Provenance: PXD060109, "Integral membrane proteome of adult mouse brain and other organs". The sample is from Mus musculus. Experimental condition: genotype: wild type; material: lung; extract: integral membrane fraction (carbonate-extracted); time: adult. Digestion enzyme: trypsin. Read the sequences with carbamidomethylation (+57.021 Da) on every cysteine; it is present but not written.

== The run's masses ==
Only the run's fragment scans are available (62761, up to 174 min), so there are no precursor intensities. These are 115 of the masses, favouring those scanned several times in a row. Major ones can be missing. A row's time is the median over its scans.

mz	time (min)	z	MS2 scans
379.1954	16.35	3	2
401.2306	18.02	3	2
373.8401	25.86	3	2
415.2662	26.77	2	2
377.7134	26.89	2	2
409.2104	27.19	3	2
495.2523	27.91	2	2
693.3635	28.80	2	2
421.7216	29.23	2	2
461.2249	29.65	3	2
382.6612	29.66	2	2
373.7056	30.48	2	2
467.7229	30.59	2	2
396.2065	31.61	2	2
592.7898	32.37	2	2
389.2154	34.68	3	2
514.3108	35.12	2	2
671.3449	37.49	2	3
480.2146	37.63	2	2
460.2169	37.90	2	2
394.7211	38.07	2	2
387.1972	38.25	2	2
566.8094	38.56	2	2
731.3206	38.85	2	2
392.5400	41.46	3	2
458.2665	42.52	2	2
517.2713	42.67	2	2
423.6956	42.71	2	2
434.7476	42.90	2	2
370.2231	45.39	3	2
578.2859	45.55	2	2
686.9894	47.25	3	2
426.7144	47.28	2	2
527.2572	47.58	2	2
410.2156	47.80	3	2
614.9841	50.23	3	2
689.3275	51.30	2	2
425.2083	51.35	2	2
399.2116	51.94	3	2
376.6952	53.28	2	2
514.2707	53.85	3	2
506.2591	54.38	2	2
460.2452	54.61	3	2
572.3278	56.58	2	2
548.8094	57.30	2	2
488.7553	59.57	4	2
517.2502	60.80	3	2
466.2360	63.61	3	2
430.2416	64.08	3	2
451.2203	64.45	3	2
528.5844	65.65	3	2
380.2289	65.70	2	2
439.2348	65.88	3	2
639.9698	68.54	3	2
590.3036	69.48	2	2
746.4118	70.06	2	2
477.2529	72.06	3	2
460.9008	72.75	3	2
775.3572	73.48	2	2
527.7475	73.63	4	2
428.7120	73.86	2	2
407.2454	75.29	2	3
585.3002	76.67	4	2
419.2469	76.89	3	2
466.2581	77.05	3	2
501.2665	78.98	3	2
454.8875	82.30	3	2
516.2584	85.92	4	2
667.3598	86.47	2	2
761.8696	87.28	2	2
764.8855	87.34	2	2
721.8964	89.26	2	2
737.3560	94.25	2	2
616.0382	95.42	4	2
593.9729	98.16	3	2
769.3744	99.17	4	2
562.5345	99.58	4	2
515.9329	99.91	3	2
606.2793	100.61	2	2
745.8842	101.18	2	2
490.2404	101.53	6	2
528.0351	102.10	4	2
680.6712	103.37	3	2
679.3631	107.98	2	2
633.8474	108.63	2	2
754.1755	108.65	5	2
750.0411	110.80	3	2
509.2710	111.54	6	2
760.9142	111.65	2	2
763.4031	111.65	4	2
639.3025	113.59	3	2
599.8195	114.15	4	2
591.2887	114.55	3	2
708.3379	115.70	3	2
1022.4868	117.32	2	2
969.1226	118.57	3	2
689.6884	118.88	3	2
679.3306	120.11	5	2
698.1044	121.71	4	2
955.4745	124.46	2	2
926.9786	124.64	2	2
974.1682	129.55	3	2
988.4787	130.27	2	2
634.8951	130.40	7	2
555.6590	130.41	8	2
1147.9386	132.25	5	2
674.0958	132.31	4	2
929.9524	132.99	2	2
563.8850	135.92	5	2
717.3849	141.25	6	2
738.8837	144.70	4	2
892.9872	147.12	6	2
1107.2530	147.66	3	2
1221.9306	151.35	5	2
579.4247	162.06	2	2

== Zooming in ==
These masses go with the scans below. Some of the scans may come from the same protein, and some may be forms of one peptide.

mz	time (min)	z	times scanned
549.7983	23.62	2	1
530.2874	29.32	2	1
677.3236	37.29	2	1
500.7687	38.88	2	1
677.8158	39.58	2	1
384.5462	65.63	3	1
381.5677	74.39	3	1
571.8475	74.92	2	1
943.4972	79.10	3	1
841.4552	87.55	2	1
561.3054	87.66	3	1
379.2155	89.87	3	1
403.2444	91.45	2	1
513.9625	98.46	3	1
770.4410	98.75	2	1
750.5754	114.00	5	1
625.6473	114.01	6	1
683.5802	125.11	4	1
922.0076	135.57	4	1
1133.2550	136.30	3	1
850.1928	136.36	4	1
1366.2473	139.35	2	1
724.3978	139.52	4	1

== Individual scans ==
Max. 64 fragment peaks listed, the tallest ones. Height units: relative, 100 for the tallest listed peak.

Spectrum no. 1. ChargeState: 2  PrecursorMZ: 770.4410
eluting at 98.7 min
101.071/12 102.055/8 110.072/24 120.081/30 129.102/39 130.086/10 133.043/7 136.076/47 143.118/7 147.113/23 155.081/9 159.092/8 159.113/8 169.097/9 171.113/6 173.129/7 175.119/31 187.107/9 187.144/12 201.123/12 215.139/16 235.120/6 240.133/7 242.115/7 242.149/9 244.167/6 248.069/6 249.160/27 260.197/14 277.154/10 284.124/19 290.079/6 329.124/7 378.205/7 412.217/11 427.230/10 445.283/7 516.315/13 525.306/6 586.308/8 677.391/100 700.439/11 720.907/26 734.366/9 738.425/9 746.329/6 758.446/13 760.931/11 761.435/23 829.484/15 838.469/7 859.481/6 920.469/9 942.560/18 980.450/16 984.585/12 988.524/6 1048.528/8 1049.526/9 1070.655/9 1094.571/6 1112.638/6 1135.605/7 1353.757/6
Fragment assignments: 147.113 y1 +K; 260.197 y2 +L; 516.315 y5 +AGQ; 700.439 y7 +AI; 829.484 y8 +E; 942.560 y9 +L; 1070.655 y10 +K; 677.391 y13++ +PGE; 720.907 y14++ +S; 187.107 b2 +VS; 129.102 y1-H2O; 130.086 y1-NH3; 169.097 b2-H2O; 412.217 b8-NH3++; 1135.605 b12-NH3; 159.113 a2; 761.435 precursor-H2O++; 242.115 internal SPG; 242.149 internal IAG; 284.124 internal PGE; 525.306 internal PGEKL; 101.071 immonium Q; 102.055 immonium E
Top candidate: VSPGEKLEAIAGQLK
Estimated confidence: 99%

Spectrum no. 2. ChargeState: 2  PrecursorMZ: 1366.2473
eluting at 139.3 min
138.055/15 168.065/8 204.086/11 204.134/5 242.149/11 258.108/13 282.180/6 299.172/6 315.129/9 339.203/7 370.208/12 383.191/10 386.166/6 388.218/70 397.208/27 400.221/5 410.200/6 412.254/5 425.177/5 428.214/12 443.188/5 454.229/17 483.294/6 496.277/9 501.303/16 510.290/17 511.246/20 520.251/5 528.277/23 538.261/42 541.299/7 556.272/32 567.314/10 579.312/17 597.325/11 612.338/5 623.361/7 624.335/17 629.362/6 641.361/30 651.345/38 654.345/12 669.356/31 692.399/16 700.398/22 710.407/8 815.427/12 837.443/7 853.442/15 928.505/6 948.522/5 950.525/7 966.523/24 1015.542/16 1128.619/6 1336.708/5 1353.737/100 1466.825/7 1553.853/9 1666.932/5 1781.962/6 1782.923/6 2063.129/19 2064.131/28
Fragment assignments: 204.134 y2 +GK; 388.218 y4 +PS; 501.303 y5 +L; 629.362 y6 +Q; 700.398 y7 +A; 815.427 y8 +D; 928.505 y9 +L; 1015.542 y10 +S; 1128.619 y11 +L; 1353.737 y13 +PQ; 1466.825 y14 +I; 1553.853 y15 +S; 1666.932 y16 +L; 1781.962 y17 +D; 2063.129 y20 +PAL; 315.129 b4; 386.166 b5 +A; 443.188 b6 +G; 556.272 b7 +L; 669.356 b8 +L; 837.443 b10 +PA; 950.525 b11 +L; 370.208 y4-H2O; 483.294 y5-H2O; 612.338 y6-NH3; 1336.708 y13-NH3; 425.177 b6-H2O; 538.261 b7-H2O; 651.345 b8-H2O; 528.277 a7; 641.361 a8; 242.149 internal QL; 258.108 internal AGE; 282.180 internal LPA; 339.203 internal IPQ; 397.208 internal PALD; 428.214 internal LDAQ; 510.290 internal PALDL; 597.325 internal PALDLS; 654.345 internal PQLSLD; 2064.131 y20 M+1
Top candidate: GAGEAGLLPALDLSIPQLSLDAQLPSGK
Estimated confidence: 99%

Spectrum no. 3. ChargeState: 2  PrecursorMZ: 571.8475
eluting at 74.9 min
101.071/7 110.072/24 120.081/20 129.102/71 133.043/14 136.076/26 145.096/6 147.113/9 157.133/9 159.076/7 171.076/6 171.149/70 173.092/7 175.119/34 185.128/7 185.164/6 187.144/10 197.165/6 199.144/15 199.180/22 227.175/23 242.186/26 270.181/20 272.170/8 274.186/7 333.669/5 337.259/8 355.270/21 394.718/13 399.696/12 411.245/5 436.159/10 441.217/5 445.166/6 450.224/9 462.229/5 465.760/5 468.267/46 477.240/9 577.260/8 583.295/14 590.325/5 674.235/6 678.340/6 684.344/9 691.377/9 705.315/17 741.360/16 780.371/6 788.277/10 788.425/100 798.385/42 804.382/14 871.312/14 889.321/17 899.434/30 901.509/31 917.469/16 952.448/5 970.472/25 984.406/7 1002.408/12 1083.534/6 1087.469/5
Fragment assignments: 175.119 y1 +R; 477.240 y5; 590.325 y6 +L; 691.377 y7 +T; 788.425 y8 +P; 394.718 y8++; 901.509 y9 +L; 242.186 b2 +LK; 355.270 b3 +L; 337.259 b3-H2O
Top candidate: LKLPTLGTGSR
Estimated confidence: 99%
Probable co-eluting peptide: VVCFNHDNTLLATGGTDGHVR, charge 4, m/z 571.53; its peaks: 199.144 b2; 274.186 y2; 411.245 y3; 468.267 y4; 583.295 y5; 684.344 y6; 741.360 y7; 798.385 y8; 899.434 y9; 970.472 y10

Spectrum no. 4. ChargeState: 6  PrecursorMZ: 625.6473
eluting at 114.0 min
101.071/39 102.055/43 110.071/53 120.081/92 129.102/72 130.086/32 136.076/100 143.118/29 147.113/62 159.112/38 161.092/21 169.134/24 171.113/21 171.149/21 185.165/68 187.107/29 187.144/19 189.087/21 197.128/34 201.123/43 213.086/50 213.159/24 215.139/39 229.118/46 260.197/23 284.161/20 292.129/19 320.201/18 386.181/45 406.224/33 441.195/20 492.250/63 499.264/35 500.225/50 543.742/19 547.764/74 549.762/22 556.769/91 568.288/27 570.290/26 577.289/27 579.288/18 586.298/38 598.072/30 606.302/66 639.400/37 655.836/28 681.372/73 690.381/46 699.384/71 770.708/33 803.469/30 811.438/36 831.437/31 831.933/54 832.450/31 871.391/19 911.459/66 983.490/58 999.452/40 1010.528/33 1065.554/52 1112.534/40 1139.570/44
Fragment assignments: 147.113 y1 +K; 260.197 y2 +L; 639.400 y6; 320.201 y6++; 811.438 y8 +GD; 406.224 y8++; 983.490 y10 +GD; 492.250 y10++; 1112.534 y11 +E; 556.769 y11++; 606.302 y12++ +V; 655.836 y13++ +V; 386.181 b3 +TFH; 499.264 b4 +L; 586.298 b5 +S; 699.384 b6 +L; 911.459 b8 +PD; 1010.528 b9 +V; 1139.570 b10 +E; 570.290 b10++; 129.102 y1-H2O; 130.086 y1-NH3; 547.764 y11-H2O++; 568.288 b5-H2O; 681.372 b6-H2O; 159.112 internal VS-CO; 161.092 internal TS-CO; 169.134 internal PV-CO; 187.107 internal VS; 187.144 internal LT-CO; 189.087 internal TS; 197.128 internal PV; 201.123 internal LS; 213.086 internal PD; 215.139 internal LT; 229.118 internal VE; 284.161 internal SPV; 292.129 internal YQ; 441.195 internal PDVE; 579.288 internal PVSSHA; 101.071 immonium Q; 102.055 immonium E; 110.071 immonium H; 120.081 immonium F; 136.076 immonium Y
Top candidate: TFHLSLPDVELTSPVSSHAEYQVVEGDGDGGHKLK
Estimated confidence: 90%

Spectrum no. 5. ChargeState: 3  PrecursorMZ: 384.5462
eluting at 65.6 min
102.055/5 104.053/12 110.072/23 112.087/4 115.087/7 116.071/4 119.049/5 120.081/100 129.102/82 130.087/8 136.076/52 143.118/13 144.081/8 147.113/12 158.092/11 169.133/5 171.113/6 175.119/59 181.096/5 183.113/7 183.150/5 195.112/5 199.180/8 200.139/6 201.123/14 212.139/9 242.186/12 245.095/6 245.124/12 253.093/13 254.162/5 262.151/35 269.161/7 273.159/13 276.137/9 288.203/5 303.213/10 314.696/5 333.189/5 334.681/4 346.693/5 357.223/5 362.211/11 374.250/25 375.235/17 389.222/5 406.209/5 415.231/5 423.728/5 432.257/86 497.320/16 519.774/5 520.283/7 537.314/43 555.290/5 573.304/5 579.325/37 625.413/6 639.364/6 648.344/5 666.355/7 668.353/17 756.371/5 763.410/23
Fragment assignments: 175.119 y1 +R; 262.151 y2 +S; 375.235 y3 +L; 432.257 y4 +G; 579.325 y5 +F; 666.355 y6 +S; 763.410 y7 +P; 519.774 y9++ +KM(+15.99); 242.186 b2 +LK; 389.222 b3 +M(+15.99); 195.112 b3++; 573.304 b5 +PS; 158.092 y1-NH3; 245.124 y2-NH3; 357.223 y3-H2O; 415.231 y4-NH3; 648.344 y6-H2O; 555.290 b5-H2O; 143.118 internal GL-CO; 171.113 internal GL; 183.113 internal LS-H2O; 201.123 internal LS; 245.095 internal M(+15.99)P; 276.137 internal KM(+15.99); 104.053 immonium M; 112.087 immonium R-NH3; 120.081 immonium F
Top candidate: LKM(+15.99)PSFGLSR
Estimated confidence: 99%
Probable co-eluting peptide: LDHKFDLMYAKR, charge 4, m/z 384.96; its peaks: 303.213 y2; 374.250 y3; 537.314 y4; 668.353 y5; 756.371 b6

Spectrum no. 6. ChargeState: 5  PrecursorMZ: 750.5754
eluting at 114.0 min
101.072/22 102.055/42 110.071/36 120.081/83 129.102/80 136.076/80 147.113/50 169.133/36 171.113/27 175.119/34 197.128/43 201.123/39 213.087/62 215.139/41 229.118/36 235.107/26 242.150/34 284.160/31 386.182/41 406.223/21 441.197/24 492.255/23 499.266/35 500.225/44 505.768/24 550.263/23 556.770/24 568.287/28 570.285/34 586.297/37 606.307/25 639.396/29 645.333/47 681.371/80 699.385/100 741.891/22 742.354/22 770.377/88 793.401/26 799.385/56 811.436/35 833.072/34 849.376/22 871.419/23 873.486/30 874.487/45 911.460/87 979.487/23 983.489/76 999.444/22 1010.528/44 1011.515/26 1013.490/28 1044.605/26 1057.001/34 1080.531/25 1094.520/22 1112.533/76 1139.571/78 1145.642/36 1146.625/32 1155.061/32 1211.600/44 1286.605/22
The same neutral mass as scan 4, at another charge and at about the same time. Recurring here: that scan's y1, y6, y8, y8++, y10, y11, y11++ and y12++.
Fragment assignments: 147.113 y1 +K; 639.396 y6; 811.436 y8 +GD; 406.223 y8++; 983.489 y10 +GD; 1112.533 y11 +E; 556.770 y11++; 1211.600 y12 +V; 606.307 y12++; 1013.490 y19++; 1057.001 y20++ +S; 1155.061 y22++ +PV; 770.377 y22+++; 799.385 y23+++ +S; 833.072 y24+++ +T; 386.182 b3 +TFH; 499.266 b4 +L; 586.297 b5 +S; 699.385 b6 +L; 911.460 b8 +PD; 1010.528 b9 +V; 505.768 b9++; 1139.571 b10 +E; 570.285 b10++; 129.102 y1-H2O; 1094.520 y11-H2O; 568.287 b5-H2O; 681.371 b6-H2O; 169.133 internal PV-CO; 197.128 internal PV; 201.123 internal LS; 213.087 internal PD; 215.139 internal LT; 229.118 internal VE; 284.160 internal SPV; 441.197 internal PDVE; 101.072 immonium Q; 102.055 immonium E; 110.071 immonium H; 120.081 immonium F; 136.076 immonium Y
Top candidate: TFHLSLPDVELTSPVSSHAEYQVVEGDGDGGHKLK
Estimated confidence: 99%

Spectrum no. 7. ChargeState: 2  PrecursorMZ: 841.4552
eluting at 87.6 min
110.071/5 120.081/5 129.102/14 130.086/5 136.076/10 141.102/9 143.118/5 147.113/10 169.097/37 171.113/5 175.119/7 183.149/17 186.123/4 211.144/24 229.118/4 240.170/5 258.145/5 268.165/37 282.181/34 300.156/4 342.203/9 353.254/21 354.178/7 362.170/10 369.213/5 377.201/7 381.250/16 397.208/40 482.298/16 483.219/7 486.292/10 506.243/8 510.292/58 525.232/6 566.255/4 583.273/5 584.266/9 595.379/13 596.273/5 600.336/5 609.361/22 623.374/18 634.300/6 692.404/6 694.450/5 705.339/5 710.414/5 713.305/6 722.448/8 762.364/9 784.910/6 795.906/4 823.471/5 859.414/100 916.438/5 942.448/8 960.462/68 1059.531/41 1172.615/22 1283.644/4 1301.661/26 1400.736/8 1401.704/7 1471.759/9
Fragment assignments: 147.113 y1 +K; 377.201 y3 +TE; 506.243 y4 +E; 634.300 y5 +Q; 705.339 y6 +A; 762.364 y7 +G; 859.414 y8 +P; 960.462 y9 +T; 1059.531 y10 +V; 1172.615 y11 +L; 1301.661 y12 +E; 1400.736 y13 +V; 1471.759 y14 +A; 784.910 y15++ +P; 211.144 b2 +IP; 282.181 b3 +A; 381.250 b4 +V; 510.292 b5 +E; 623.374 b6 +L; 722.448 b7 +V; 129.102 y1-H2O; 130.086 y1-NH3; 258.145 y2-H2O; 942.448 y9-H2O; 1283.644 y12-H2O; 183.149 a2; 353.254 a4; 482.298 a5; 595.379 a6; 694.450 a7; 141.102 internal PA-CO; 143.118 internal AV-CO; 169.097 internal PA; 171.113 internal AV; 229.118 internal VE; 268.165 internal PAV; 300.156 internal AVE; 342.203 internal VEL; 354.178 internal PGAQ; 397.208 internal PAVE; 483.219 internal PGAQE; 584.266 internal PGAQET; 609.361 internal PAVELV
Top candidate: IPAVELVTPGAQETEK
Estimated confidence: 99%

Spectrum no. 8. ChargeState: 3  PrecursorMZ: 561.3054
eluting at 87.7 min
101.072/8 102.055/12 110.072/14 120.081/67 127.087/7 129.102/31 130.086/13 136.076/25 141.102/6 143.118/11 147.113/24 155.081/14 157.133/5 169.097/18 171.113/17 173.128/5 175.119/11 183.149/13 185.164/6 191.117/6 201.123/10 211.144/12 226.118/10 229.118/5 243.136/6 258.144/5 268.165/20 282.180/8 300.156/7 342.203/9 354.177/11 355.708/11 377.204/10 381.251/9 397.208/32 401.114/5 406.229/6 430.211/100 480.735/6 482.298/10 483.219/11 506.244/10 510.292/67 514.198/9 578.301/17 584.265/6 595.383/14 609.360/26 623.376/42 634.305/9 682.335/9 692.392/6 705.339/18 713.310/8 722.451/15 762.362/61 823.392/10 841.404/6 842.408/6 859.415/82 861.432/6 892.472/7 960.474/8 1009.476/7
The same neutral mass as scan 7, at another charge and at about the same time. Shared peaks include scan 7's y1, y3, y4, y5, y6, y7, y8 and y9.
Fragment assignments: 147.113 y1 +K; 377.204 y3 +TE; 506.244 y4 +E; 634.305 y5 +Q; 705.339 y6 +A; 762.362 y7 +G; 859.415 y8 +P; 430.211 y8++; 960.474 y9 +T; 480.735 y9++; 211.144 b2 +IP; 282.180 b3 +A; 381.251 b4 +V; 510.292 b5 +E; 623.376 b6 +L; 722.451 b7 +V; 129.102 y1-H2O; 130.086 y1-NH3; 258.144 y2-H2O; 841.404 y8-H2O; 578.301 y11-NH3++; 183.149 a2; 482.298 a5; 595.383 a6; 127.087 internal PG-CO; 141.102 internal PA-CO; 143.118 internal AV-CO; 155.081 internal PG; 169.097 internal PA; 171.113 internal AV; 173.128 internal VT-CO; 201.123 internal VT; 226.118 internal PGA; 229.118 internal VE; 243.136 internal EL; 268.165 internal PAV; 300.156 internal AVE; 342.203 internal VEL; 354.177 internal PGAQ; 397.208 internal PAVE; 483.219 internal PGAQE; 584.265 internal PGAQET; 609.360 internal PAVELV; 101.072 immonium Q; 102.055 immonium E; 842.408 y8-H2O M+1
Top candidate: IPAVELVTPGAQETEK
Estimated confidence: 99%

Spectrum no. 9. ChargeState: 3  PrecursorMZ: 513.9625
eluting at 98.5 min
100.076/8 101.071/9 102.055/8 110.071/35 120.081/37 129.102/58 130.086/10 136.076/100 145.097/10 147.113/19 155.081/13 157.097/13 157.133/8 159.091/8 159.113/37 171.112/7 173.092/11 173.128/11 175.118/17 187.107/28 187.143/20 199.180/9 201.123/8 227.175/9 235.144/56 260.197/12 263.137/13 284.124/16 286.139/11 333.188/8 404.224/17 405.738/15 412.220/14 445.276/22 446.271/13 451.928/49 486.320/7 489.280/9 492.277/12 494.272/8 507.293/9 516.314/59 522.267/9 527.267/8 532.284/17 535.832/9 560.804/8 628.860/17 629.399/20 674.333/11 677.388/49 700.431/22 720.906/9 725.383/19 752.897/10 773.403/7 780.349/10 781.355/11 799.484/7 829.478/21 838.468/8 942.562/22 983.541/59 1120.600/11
The same neutral mass as scan 1, at another charge and at about the same time. Shared peaks include scan 1's y1, y2, y5, y7, y8, y9, y13++ and y14++.
Fragment assignments: 147.113 y1 +K; 260.197 y2 +L; 445.276 y4 +GQ; 516.314 y5 +A; 629.399 y6 +I; 700.431 y7 +A; 829.478 y8 +E; 942.562 y9 +L; 535.832 y10++ +K; 628.860 y12++ +GE; 677.388 y13++ +P; 451.928 y13+++; 720.906 y14++ +S; 187.107 b2 +VS; 129.102 y1-H2O; 130.086 y1-NH3; 159.113 a2; 284.124 internal PGE; 412.220 internal PGEK; 101.071 immonium Q; 102.055 immonium E
Top candidate: VSPGEKLEAIAGQLK
Estimated confidence: 99%
Probable co-eluting peptide: YVATLGVEVHPLVFHTNR, charge 4, m/z 513.78; its peaks: 175.118 y1; 263.137 b2; 527.267 y4; 674.333 y5; 773.403 y6; 983.541 y8; 1120.600 y9

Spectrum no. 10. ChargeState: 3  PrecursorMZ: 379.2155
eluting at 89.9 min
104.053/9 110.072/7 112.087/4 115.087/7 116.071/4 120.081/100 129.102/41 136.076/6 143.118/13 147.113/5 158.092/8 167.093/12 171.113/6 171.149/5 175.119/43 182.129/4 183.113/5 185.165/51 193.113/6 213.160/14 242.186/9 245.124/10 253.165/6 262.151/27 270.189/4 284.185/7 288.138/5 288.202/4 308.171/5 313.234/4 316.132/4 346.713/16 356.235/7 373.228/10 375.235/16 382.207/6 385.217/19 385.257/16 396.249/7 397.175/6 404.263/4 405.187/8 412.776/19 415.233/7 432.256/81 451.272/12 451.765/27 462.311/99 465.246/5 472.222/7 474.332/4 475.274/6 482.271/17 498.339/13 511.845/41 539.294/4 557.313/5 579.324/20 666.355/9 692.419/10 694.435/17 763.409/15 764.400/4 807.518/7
Relative to scan 5, the neutral mass is about 15.99 Da lighter. The peaks in common include scan 5's b2, y1, y2, y3, y4, y5, y6 and y7. Moved by the same mass: that scan's b3 to 373.228, b5 to 557.313.
Fragment assignments: 175.119 y1 +R; 262.151 y2 +S; 375.235 y3 +L; 432.256 y4 +G; 579.324 y5 +F; 666.355 y6 +S; 763.409 y7 +P; 382.207 y7++; 242.186 b2 +LK; 373.228 b3 +M; 557.313 b5 +PS; 158.092 y1-NH3; 245.124 y2-NH3; 415.233 y4-NH3; 316.132 internal MPS; 104.053 immonium M; 112.087 immonium R-NH3; 120.081 immonium F
Top candidate: LKMPSFGLSR
Estimated confidence: 99%

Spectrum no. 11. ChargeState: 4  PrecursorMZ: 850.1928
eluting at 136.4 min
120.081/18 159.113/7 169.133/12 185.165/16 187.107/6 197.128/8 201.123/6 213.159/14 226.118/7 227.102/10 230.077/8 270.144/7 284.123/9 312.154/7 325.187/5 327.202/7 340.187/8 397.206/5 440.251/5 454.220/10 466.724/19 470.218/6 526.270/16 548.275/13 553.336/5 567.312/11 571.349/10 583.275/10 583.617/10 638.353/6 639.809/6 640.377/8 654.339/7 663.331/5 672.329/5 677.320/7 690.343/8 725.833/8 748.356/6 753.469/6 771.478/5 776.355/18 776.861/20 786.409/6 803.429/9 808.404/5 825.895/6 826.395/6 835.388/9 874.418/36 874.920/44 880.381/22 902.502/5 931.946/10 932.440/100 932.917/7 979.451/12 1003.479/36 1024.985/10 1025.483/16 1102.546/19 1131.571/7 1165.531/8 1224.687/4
Fragment assignments: 548.275 y6; 677.320 y7 +E; 748.356 y8 +A; 835.388 y9 +S; 932.440 y10 +P; 466.724 y10++; 1003.479 y11 +A; 1102.546 y12 +V; 187.107 b2 +VS; 571.349 b6; 1224.687 b12; 270.144 b3-H2O; 440.251 b5-H2O; 553.336 b6-H2O; 159.113 a2; 226.118 internal AGP; 284.123 internal GPE; 325.187 internal PQV; 340.187 internal PEI; 397.206 internal GPEI; 567.312 internal PQVEL; 638.353 internal PQVELA; 120.081 immonium F
Top candidate: VSTLGISLPQVELASFGEAGPEIVAPSAEGTAGSR
Estimated confidence: 90%

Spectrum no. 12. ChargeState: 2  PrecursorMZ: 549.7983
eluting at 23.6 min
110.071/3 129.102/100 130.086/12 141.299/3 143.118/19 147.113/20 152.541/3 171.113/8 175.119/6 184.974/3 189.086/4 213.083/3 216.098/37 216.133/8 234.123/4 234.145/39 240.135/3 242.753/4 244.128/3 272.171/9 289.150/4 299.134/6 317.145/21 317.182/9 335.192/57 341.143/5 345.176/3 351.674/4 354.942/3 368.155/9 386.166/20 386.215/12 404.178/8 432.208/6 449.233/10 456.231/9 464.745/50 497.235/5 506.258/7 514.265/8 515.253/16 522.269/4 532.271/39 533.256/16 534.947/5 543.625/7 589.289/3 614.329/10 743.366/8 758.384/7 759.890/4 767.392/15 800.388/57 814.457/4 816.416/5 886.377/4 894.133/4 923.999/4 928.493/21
Fragment assignments: 175.119 y1 +R; 386.215 y4 +GPG; 515.253 y5 +E; 614.329 y6 +V; 743.366 y7 +E; 800.388 y8 +G; 464.745 y9++ +K; 171.113 b2 +AV; 456.231 y9-NH3++; 143.118 a2; 341.143 internal EGPG
Top candidate: AVKGEVEGPGR
Estimated confidence: 99%

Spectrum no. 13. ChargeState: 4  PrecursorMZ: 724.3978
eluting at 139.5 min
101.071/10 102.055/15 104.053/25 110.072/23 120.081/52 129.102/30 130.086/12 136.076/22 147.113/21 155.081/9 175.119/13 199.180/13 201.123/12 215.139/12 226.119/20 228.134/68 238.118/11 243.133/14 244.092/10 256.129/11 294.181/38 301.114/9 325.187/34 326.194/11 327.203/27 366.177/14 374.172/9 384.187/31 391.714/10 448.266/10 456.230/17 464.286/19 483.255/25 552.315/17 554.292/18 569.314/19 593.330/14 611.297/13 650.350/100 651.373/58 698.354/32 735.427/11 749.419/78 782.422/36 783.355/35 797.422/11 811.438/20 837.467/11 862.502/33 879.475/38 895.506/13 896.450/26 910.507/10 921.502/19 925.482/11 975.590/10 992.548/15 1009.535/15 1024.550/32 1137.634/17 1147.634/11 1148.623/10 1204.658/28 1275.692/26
Fragment assignments: 147.113 y1 +K; 294.181 y2 +F; 464.286 y4 +GI; 593.330 y5 +E; 650.350 y6 +G; 749.419 y7 +V; 862.502 y8 +L; 975.590 y9 +L; 1147.634 y11 +GD; 1204.658 y12 +G; 1275.692 y13 +A; 879.475 y18++; 228.134 b2 +VQ; 327.203 b3 +V; 552.315 b5 +PQ; 782.422 b7 +VM; 895.506 b8 +L; 1024.550 b9 +E; 1137.634 b10 +L; 129.102 y1-H2O; 130.086 y1-NH3; 155.081 internal PG; 215.139 internal LE-CO; 226.119 internal PQ; 238.118 internal PGT-H2O; 243.133 internal LE; 244.092 internal GEG; 256.129 internal PGT; 301.114 internal AGGD; 325.187 internal QVP; 374.172 internal MLE; 384.187 internal PGTQ; 456.230 internal PQVM; 483.255 internal PGTQV; 554.292 internal PGTQVA; 569.314 internal PQVML; 698.354 internal PQVMLE; 101.071 immonium Q; 102.055 immonium E; 104.053 immonium M; 120.081 immonium F
Top candidate: VQVPQVMLELPGTQVAGGDLLVGEGIFK
Estimated confidence: 99%

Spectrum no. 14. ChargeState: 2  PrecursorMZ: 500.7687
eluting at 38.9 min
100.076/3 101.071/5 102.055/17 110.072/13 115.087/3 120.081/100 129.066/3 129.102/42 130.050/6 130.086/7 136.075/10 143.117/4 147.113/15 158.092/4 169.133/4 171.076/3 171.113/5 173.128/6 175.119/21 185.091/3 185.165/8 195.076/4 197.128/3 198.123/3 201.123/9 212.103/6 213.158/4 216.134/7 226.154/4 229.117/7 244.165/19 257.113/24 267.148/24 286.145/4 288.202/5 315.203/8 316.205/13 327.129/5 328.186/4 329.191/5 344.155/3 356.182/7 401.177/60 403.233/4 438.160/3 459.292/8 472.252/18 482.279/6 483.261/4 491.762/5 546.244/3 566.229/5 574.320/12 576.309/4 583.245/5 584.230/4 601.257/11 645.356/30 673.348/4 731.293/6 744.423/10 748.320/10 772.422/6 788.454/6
Fragment assignments: 147.113 y1 +K; 244.165 y2 +P; 459.292 y4 +SK; 574.320 y5 +D; 645.356 y6 +A; 744.423 y7 +V; 257.113 b2 +(+27.99)-VE; 356.182 b3 +V; 129.102 y1-H2O; 130.086 y1-NH3; 226.154 y2-H2O; 100.076 a1; 229.117 a2; 328.186 a3; 491.762 precursor-H2O++; 102.055 immonium E
Top candidate: (+27.99)-VEVADSKPK
Estimated confidence: 85%

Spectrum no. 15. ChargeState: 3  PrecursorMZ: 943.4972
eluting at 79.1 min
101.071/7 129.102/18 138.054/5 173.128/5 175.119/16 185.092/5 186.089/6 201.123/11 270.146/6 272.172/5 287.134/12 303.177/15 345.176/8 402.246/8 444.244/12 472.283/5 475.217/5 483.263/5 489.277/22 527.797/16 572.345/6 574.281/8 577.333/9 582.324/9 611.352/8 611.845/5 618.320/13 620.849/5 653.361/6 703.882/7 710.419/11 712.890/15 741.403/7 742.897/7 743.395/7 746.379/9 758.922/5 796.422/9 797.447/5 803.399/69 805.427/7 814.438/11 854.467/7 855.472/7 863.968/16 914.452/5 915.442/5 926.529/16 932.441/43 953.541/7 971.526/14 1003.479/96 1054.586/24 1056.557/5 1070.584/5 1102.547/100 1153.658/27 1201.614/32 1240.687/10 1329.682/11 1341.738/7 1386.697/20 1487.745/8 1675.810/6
Fragment assignments: 175.119 y1 +R; 303.177 y2 +Q; 402.246 y3 +V; 489.277 y4 +S; 618.320 y5 +E; 746.379 y6 +Q; 803.399 y7 +G; 932.441 y8 +E; 1003.479 y9 +A; 1102.547 y10 +V; 1201.614 y11 +V; 1329.682 y12 +Q; 1386.697 y13 +G; 1487.745 y14 +T; 1675.810 y16 +ST; 201.123 b2 +VT; 345.176 b4 +SG; 444.244 b5 +V; 572.345 b6 +K; 926.529 b10; 1054.586 b11 +Q; 527.797 b11++; 1153.658 b12 +V; 577.333 b12++; 1240.687 b13 +S; 620.849 b13++; 1341.738 b14 +T; 814.438 b17++ +TGQ; 863.968 b18++ +V; 270.146 b3-H2O; 796.422 b9-NH3; 611.845 b13-H2O++; 712.890 b15-H2O++; 741.403 b16-H2O++; 805.427 b17-H2O++; 173.128 a2; 185.092 internal PS; 186.089 internal GQ; 287.134 internal TGQ; 582.324 internal PSGLQV; 101.071 immonium Q
Top candidate: VTSGVKPSGLQVSTTGQVVAEGQESVQR
Estimated confidence: 99%

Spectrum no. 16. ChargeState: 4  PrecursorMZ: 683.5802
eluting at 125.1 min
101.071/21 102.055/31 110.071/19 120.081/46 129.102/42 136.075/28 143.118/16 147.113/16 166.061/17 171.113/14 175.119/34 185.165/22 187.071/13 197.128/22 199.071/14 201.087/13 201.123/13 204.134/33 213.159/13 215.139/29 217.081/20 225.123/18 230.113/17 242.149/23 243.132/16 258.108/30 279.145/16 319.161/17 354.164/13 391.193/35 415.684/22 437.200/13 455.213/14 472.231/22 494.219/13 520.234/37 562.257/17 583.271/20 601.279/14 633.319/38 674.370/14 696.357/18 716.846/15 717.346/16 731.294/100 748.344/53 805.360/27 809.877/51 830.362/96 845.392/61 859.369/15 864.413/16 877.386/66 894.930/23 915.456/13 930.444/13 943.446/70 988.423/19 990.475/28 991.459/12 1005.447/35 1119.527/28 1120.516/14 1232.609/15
Fragment assignments: 147.113 y1 +K; 204.134 y2 +G; 319.161 y3 +D; 562.257 y5 +GW; 748.344 y6 +W; 805.360 y7 +G; 990.475 y9 +GK; 1119.527 y10 +E; 1232.609 y11 +L; 716.846 y13++ +AE; 809.877 y15++ +GE; 845.392 y16++ +A; 894.930 y17++ +V; 731.294 b7; 830.362 b8 +V; 415.684 b8++; 943.446 b9 +L; 472.231 b9++; 129.102 y1-H2O; 915.456 a9; 143.118 internal VA-CO; 171.113 internal VA; 185.165 internal VL-CO; 187.071 internal AD; 199.071 internal SE-H2O; 201.087 internal EA; 213.159 internal VL; 215.139 internal EL-CO; 217.081 internal SE; 225.123 internal EL-H2O; 243.132 internal EL; 258.108 internal AGE; 102.055 immonium E; 717.346 y13++ M+1
Top candidate: GRDSEADVLVAGEAELEGKGWGWDGK
Estimated confidence: 99%

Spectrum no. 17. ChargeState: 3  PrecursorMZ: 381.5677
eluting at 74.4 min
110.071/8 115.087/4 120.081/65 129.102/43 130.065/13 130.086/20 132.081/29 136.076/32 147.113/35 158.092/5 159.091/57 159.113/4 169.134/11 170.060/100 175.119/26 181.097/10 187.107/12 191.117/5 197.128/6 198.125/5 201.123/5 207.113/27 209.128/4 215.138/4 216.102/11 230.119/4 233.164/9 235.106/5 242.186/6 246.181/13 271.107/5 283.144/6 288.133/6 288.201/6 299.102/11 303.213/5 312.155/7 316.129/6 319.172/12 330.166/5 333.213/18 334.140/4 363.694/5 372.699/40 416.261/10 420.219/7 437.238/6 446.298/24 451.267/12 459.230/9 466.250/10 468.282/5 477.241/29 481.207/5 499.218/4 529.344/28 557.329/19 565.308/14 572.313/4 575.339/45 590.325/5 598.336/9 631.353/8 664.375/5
Same neutral mass as scan 3, in a different charge state. The peaks in common include scan 3's b2, y1, y5 and y6.
Fragment assignments: 175.119 y1 +R; 319.172 y3 +GS; 420.219 y4 +T; 477.241 y5 +G; 590.325 y6 +L; 242.186 b2 +LK; 158.092 y1-NH3; 459.230 y5-H2O; 230.119 y5-H2O++; 572.313 y6-H2O; 169.134 b3-H2O++
Top candidate: LKLPTLGTGSR
Estimated confidence: 90%

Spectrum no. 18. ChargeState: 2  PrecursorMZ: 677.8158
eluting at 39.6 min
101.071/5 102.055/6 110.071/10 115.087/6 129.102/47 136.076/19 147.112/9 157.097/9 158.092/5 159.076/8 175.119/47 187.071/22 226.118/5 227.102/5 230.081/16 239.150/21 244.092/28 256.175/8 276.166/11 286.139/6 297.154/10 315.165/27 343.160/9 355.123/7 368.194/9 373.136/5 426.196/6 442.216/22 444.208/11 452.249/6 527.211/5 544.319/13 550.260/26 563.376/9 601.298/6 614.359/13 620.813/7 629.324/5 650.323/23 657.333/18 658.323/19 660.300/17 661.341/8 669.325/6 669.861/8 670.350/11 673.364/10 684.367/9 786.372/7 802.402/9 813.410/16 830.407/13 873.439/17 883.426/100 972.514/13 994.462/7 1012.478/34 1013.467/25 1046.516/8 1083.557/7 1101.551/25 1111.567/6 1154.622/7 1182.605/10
Fragment assignments: 175.119 y1 +R; 601.298 y5; 658.323 y6 +G; 786.372 y7 +Q; 883.426 y8 +P; 442.216 y8++; 1012.478 y9 +E; 187.071 b2 +GE; 244.092 b3 +G; 343.160 b4 +V; 158.092 y1-NH3; 994.462 y9-H2O; 159.076 a2; 315.165 a4; 286.139 internal EGV; 101.071 immonium Q; 102.055 immonium E
Top candidate: GEGVEPQGPEAQ(+0.98)R
Estimated confidence: 85%
Also possible: GEGVEPQ(+0.98)GPEAQR, probability 15%
The fragments leave the site open.

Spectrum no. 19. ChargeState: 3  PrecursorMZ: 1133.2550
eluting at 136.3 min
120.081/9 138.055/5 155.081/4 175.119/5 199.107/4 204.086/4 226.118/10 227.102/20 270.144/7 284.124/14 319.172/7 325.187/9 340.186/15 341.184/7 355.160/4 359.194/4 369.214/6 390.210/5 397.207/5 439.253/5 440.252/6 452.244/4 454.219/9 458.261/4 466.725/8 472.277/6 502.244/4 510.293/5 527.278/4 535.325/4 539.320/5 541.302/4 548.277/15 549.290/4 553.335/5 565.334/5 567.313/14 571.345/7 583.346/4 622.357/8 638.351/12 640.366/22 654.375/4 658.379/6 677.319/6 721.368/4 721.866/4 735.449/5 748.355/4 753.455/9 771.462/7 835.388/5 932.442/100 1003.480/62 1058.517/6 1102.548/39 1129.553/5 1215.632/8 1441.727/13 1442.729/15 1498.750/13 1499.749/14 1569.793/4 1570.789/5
Same neutral mass as scan 11, in a different charge state and at about the same time. The peaks in common include scan 11's y6, y7, y8, y9, y10, y10++, y11 and y12.
Fragment assignments: 175.119 y1 +R; 319.172 y3 +GS; 390.210 y4 +A; 548.277 y6 +GT; 677.319 y7 +E; 748.355 y8 +A; 835.388 y9 +S; 932.442 y10 +P; 466.725 y10++; 1003.480 y11 +A; 502.244 y11++; 1102.548 y12 +V; 1215.632 y13 +I; 1441.727 y15 +PE; 721.368 y15++; 1498.750 y16 +G; 1569.793 y17 +A; 458.261 b5; 571.345 b6 +I; 658.379 b7 +S; 771.462 b8 +L; 270.144 b3-H2O; 440.252 b5-H2O; 553.335 b6-H2O; 640.366 b7-H2O; 753.455 b8-H2O; 155.081 internal GP; 199.107 internal PE-CO; 226.118 internal PQ; 227.102 internal PE; 284.124 internal GPE; 325.187 internal PQV; 340.186 internal PEI; 355.160 internal EAGP; 359.194 internal STLG; 397.207 internal GPEI; 439.253 internal PEIV; 510.293 internal PEIVA; 567.313 internal PQVEL; 638.351 internal PQVELA; 120.081 immonium F; 721.866 y15++ M+1; 1442.729 y15 M+1; 1499.749 y16 M+1; 1570.789 y17 M+1
Top candidate: VSTLGISLPQVELASFGEAGPEIVAPSAEGTAGSR
Estimated confidence: 99%

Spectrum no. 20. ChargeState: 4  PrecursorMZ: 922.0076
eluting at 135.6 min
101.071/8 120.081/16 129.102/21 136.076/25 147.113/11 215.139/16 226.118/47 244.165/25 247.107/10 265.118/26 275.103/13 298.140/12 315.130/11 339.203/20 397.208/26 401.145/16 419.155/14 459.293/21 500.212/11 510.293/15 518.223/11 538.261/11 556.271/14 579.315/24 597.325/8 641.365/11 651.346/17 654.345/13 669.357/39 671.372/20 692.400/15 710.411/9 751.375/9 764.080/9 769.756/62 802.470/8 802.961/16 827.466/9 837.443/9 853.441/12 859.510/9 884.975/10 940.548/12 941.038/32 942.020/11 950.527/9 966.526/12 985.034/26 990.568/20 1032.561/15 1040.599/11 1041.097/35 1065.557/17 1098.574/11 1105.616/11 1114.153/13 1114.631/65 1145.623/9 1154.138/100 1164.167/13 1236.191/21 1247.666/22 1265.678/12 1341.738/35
Compared with scan 2, this peptide measures about 953.52 Da heavier. Shared peaks include that scan's b4, b7, b8, b10 and b11. Moved by the same mass: that scan's y4 to 1341.738 (y13 here).
Fragment assignments: 147.113 y1 +K; 244.165 y2 +P; 459.293 y4 +SK; 1341.738 y13; 671.372 y13++; 827.466 y16++ +AQL; 884.975 y17++ +D; 985.034 y19++ +SL; 1154.138 y22++ +PQL; 769.756 y22+++; 315.130 b4; 556.271 b7 +AGL; 669.357 b8 +L; 837.443 b10 +PA; 950.527 b11 +L; 1065.557 b12 +D; 1265.678 b14 +LS; 129.102 y1-H2O; 1032.561 y20-H2O++; 1145.623 y22-NH3++; 538.261 b7-H2O; 651.346 b8-H2O; 1247.666 b14-H2O; 101.071 a2; 641.365 a8; 226.118 internal PQ; 339.203 internal IPQ; 397.208 internal PALD; 510.293 internal PALDL; 597.325 internal PALDLS; 654.345 internal PQLSLD
Top candidate: GAGEAGLLPALDLSIPQLSLDAQLPSGKVEVADSKPK
Estimated confidence: 90%

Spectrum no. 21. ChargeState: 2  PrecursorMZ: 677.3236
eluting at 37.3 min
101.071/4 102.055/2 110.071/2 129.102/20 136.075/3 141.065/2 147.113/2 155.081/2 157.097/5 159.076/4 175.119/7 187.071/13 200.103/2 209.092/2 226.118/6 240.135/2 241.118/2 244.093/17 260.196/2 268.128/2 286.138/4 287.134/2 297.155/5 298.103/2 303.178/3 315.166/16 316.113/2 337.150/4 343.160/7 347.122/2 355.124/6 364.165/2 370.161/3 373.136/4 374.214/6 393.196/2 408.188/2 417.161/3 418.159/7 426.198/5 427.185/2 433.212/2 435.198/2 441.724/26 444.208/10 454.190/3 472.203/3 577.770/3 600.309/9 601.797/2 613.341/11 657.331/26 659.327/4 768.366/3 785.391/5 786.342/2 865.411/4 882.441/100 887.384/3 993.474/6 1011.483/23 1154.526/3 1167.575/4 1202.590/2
Compared with scan 18, the neutral mass is about 0.98 Da lighter. Shared peaks include scan 18's b2, b3, b4 and y1. Shifted by that mass, divided by the ion's charge: that scan's y5 to 600.309, y6 to 657.331, y7 to 785.391, y8 to 882.441, y8++ to 441.724.
Fragment assignments: 175.119 y1 +R; 303.178 y2 +Q; 374.214 y3 +A; 600.309 y5 +PE; 657.331 y6 +G; 785.391 y7 +Q; 393.196 y7++; 882.441 y8 +P; 441.724 y8++; 1011.483 y9 +E; 1167.575 y11 +GV; 187.071 b2 +GE; 244.093 b3 +G; 343.160 b4 +V; 472.203 b5 +E; 768.366 y7-NH3; 865.411 y8-NH3; 433.212 y8-NH3++; 993.474 y9-H2O; 454.190 b5-H2O; 159.076 a2; 315.166 a4; 444.208 a5; 129.102 internal GV-CO; 155.081 internal GP; 157.097 internal GV; 200.103 internal AQ; 226.118 internal PQ; 268.128 internal EGV-H2O; 286.138 internal EGV; 426.198 internal PEAQ; 101.071 immonium Q; 102.055 immonium E
Top candidate: GEGVEPQGPEAQR
Estimated confidence: 99%

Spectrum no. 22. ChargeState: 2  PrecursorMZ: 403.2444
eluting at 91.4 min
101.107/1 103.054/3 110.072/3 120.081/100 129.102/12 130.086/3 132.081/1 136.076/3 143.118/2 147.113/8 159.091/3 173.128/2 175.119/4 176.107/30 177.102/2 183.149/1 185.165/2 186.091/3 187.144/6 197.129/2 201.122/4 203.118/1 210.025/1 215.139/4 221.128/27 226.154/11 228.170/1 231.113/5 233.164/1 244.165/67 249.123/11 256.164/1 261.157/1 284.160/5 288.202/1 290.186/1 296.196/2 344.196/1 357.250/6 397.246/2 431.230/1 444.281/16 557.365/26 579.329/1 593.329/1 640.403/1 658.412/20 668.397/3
Fragment assignments: 147.113 y1 +K; 244.165 y2 +P; 357.250 y3 +L; 444.281 y4 +S; 557.365 y5 +I; 658.412 y6 +T; 249.123 b2 +FT; 129.102 y1-H2O; 130.086 y1-NH3; 226.154 y2-H2O; 640.403 y6-H2O; 231.113 b2-H2O; 344.196 b3-H2O; 431.230 b4-H2O; 221.128 a2; 173.128 internal IS-CO; 187.144 internal TI-CO; 197.129 internal TI-H2O; 201.122 internal IS; 215.139 internal TI; 101.107 immonium K; 120.081 immonium F
Top candidate: FTISLPK
Estimated confidence: 99%

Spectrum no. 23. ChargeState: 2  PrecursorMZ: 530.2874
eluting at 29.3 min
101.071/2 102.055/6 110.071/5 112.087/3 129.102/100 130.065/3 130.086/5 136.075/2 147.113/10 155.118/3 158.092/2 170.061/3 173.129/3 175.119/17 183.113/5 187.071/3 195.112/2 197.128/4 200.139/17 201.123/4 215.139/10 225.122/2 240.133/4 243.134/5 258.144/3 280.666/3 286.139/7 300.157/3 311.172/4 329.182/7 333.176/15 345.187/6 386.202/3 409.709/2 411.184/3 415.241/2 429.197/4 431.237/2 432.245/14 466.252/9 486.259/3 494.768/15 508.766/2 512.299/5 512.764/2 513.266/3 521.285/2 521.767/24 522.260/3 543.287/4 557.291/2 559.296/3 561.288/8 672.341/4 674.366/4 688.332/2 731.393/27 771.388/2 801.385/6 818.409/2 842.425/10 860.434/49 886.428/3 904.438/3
Fragment assignments: 147.113 y1 +K; 333.176 y3 +GE; 432.245 y4 +V; 561.288 y5 +E; 674.366 y6 +I; 731.393 y7 +G; 860.434 y8 +E; 494.768 y9++ +K; 200.139 b2 +AK; 329.182 b3 +E; 386.202 b4 +G; 129.102 y1-H2O; 130.086 y1-NH3; 258.144 y2-H2O; 842.425 y8-H2O; 486.259 y9-NH3++; 183.113 b2-NH3; 311.172 b3-H2O; 521.285 precursor-H2O++; 187.071 internal EG; 215.139 internal IE-CO; 225.122 internal IE-H2O; 243.134 internal IE; 286.139 internal EVG; 300.157 internal EGI; 429.197 internal EGIE; 102.055 immonium E
Top candidate: AKEGIEVGEK
Estimated confidence: 99%

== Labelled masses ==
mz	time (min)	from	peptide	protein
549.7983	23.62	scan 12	AVKGEVEGPGR	Prx
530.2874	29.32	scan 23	AKEGIEVGEK	Prx
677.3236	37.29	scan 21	GEGVEPQGPEAQR	Prx
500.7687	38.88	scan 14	(+27.99)-VEVADSKPK	Prx
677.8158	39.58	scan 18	GEGVEPQGPEAQ(+0.98)R (site uncertain)	Prx
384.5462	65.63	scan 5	LKM(+15.99)PSFGLSR	Prx
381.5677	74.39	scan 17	LKLPTLGTGSR	Prx
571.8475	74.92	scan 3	LKLPTLGTGSR	Prx
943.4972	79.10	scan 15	VTSGVKPSGLQVSTTGQVVAEGQESVQR	Prx
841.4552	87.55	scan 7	IPAVELVTPGAQETEK	Prx
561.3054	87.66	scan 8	IPAVELVTPGAQETEK	Prx
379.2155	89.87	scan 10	LKMPSFGLSR	Prx
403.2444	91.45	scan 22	FTISLPK	Prx
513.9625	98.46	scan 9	VSPGEKLEAIAGQLK	Prx
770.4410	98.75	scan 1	VSPGEKLEAIAGQLK	Prx
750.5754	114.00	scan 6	TFHLSLPDVELTSPVSSHAEYQVVEGDGDGGHKLK	Prx
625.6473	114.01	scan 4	TFHLSLPDVELTSPVSSHAEYQVVEGDGDGGHKLK	Prx
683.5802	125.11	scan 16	GRDSEADVLVAGEAELEGKGWGWDGK	Prx
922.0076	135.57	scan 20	GAGEAGLLPALDLSIPQLSLDAQLPSGKVEVADSKPK	Prx
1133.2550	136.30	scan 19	VSTLGISLPQVELASFGEAGPEIVAPSAEGTAGSR	Prx
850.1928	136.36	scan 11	VSTLGISLPQVELASFGEAGPEIVAPSAEGTAGSR	Prx
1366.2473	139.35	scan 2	GAGEAGLLPALDLSIPQLSLDAQLPSGK	Prx
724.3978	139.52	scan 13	VQVPQVMLELPGTQVAGGDLLVGEGIFK	Prx

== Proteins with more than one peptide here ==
- Scans 1, 2, 3, 4, 5, 6, 7, 8, 9, 10, 11, 12, 13, 14, 15, 16, 17, 18, 19, 20, 21, 22 and 23: 16 peptides of Periaxin (Prx, O55103). These scans cover residues 891-901, 910-916, 927-963, 976-1001, 1007-1016, 1027-1148, 1181-1239 and 1250-1259 of its 1391 residues.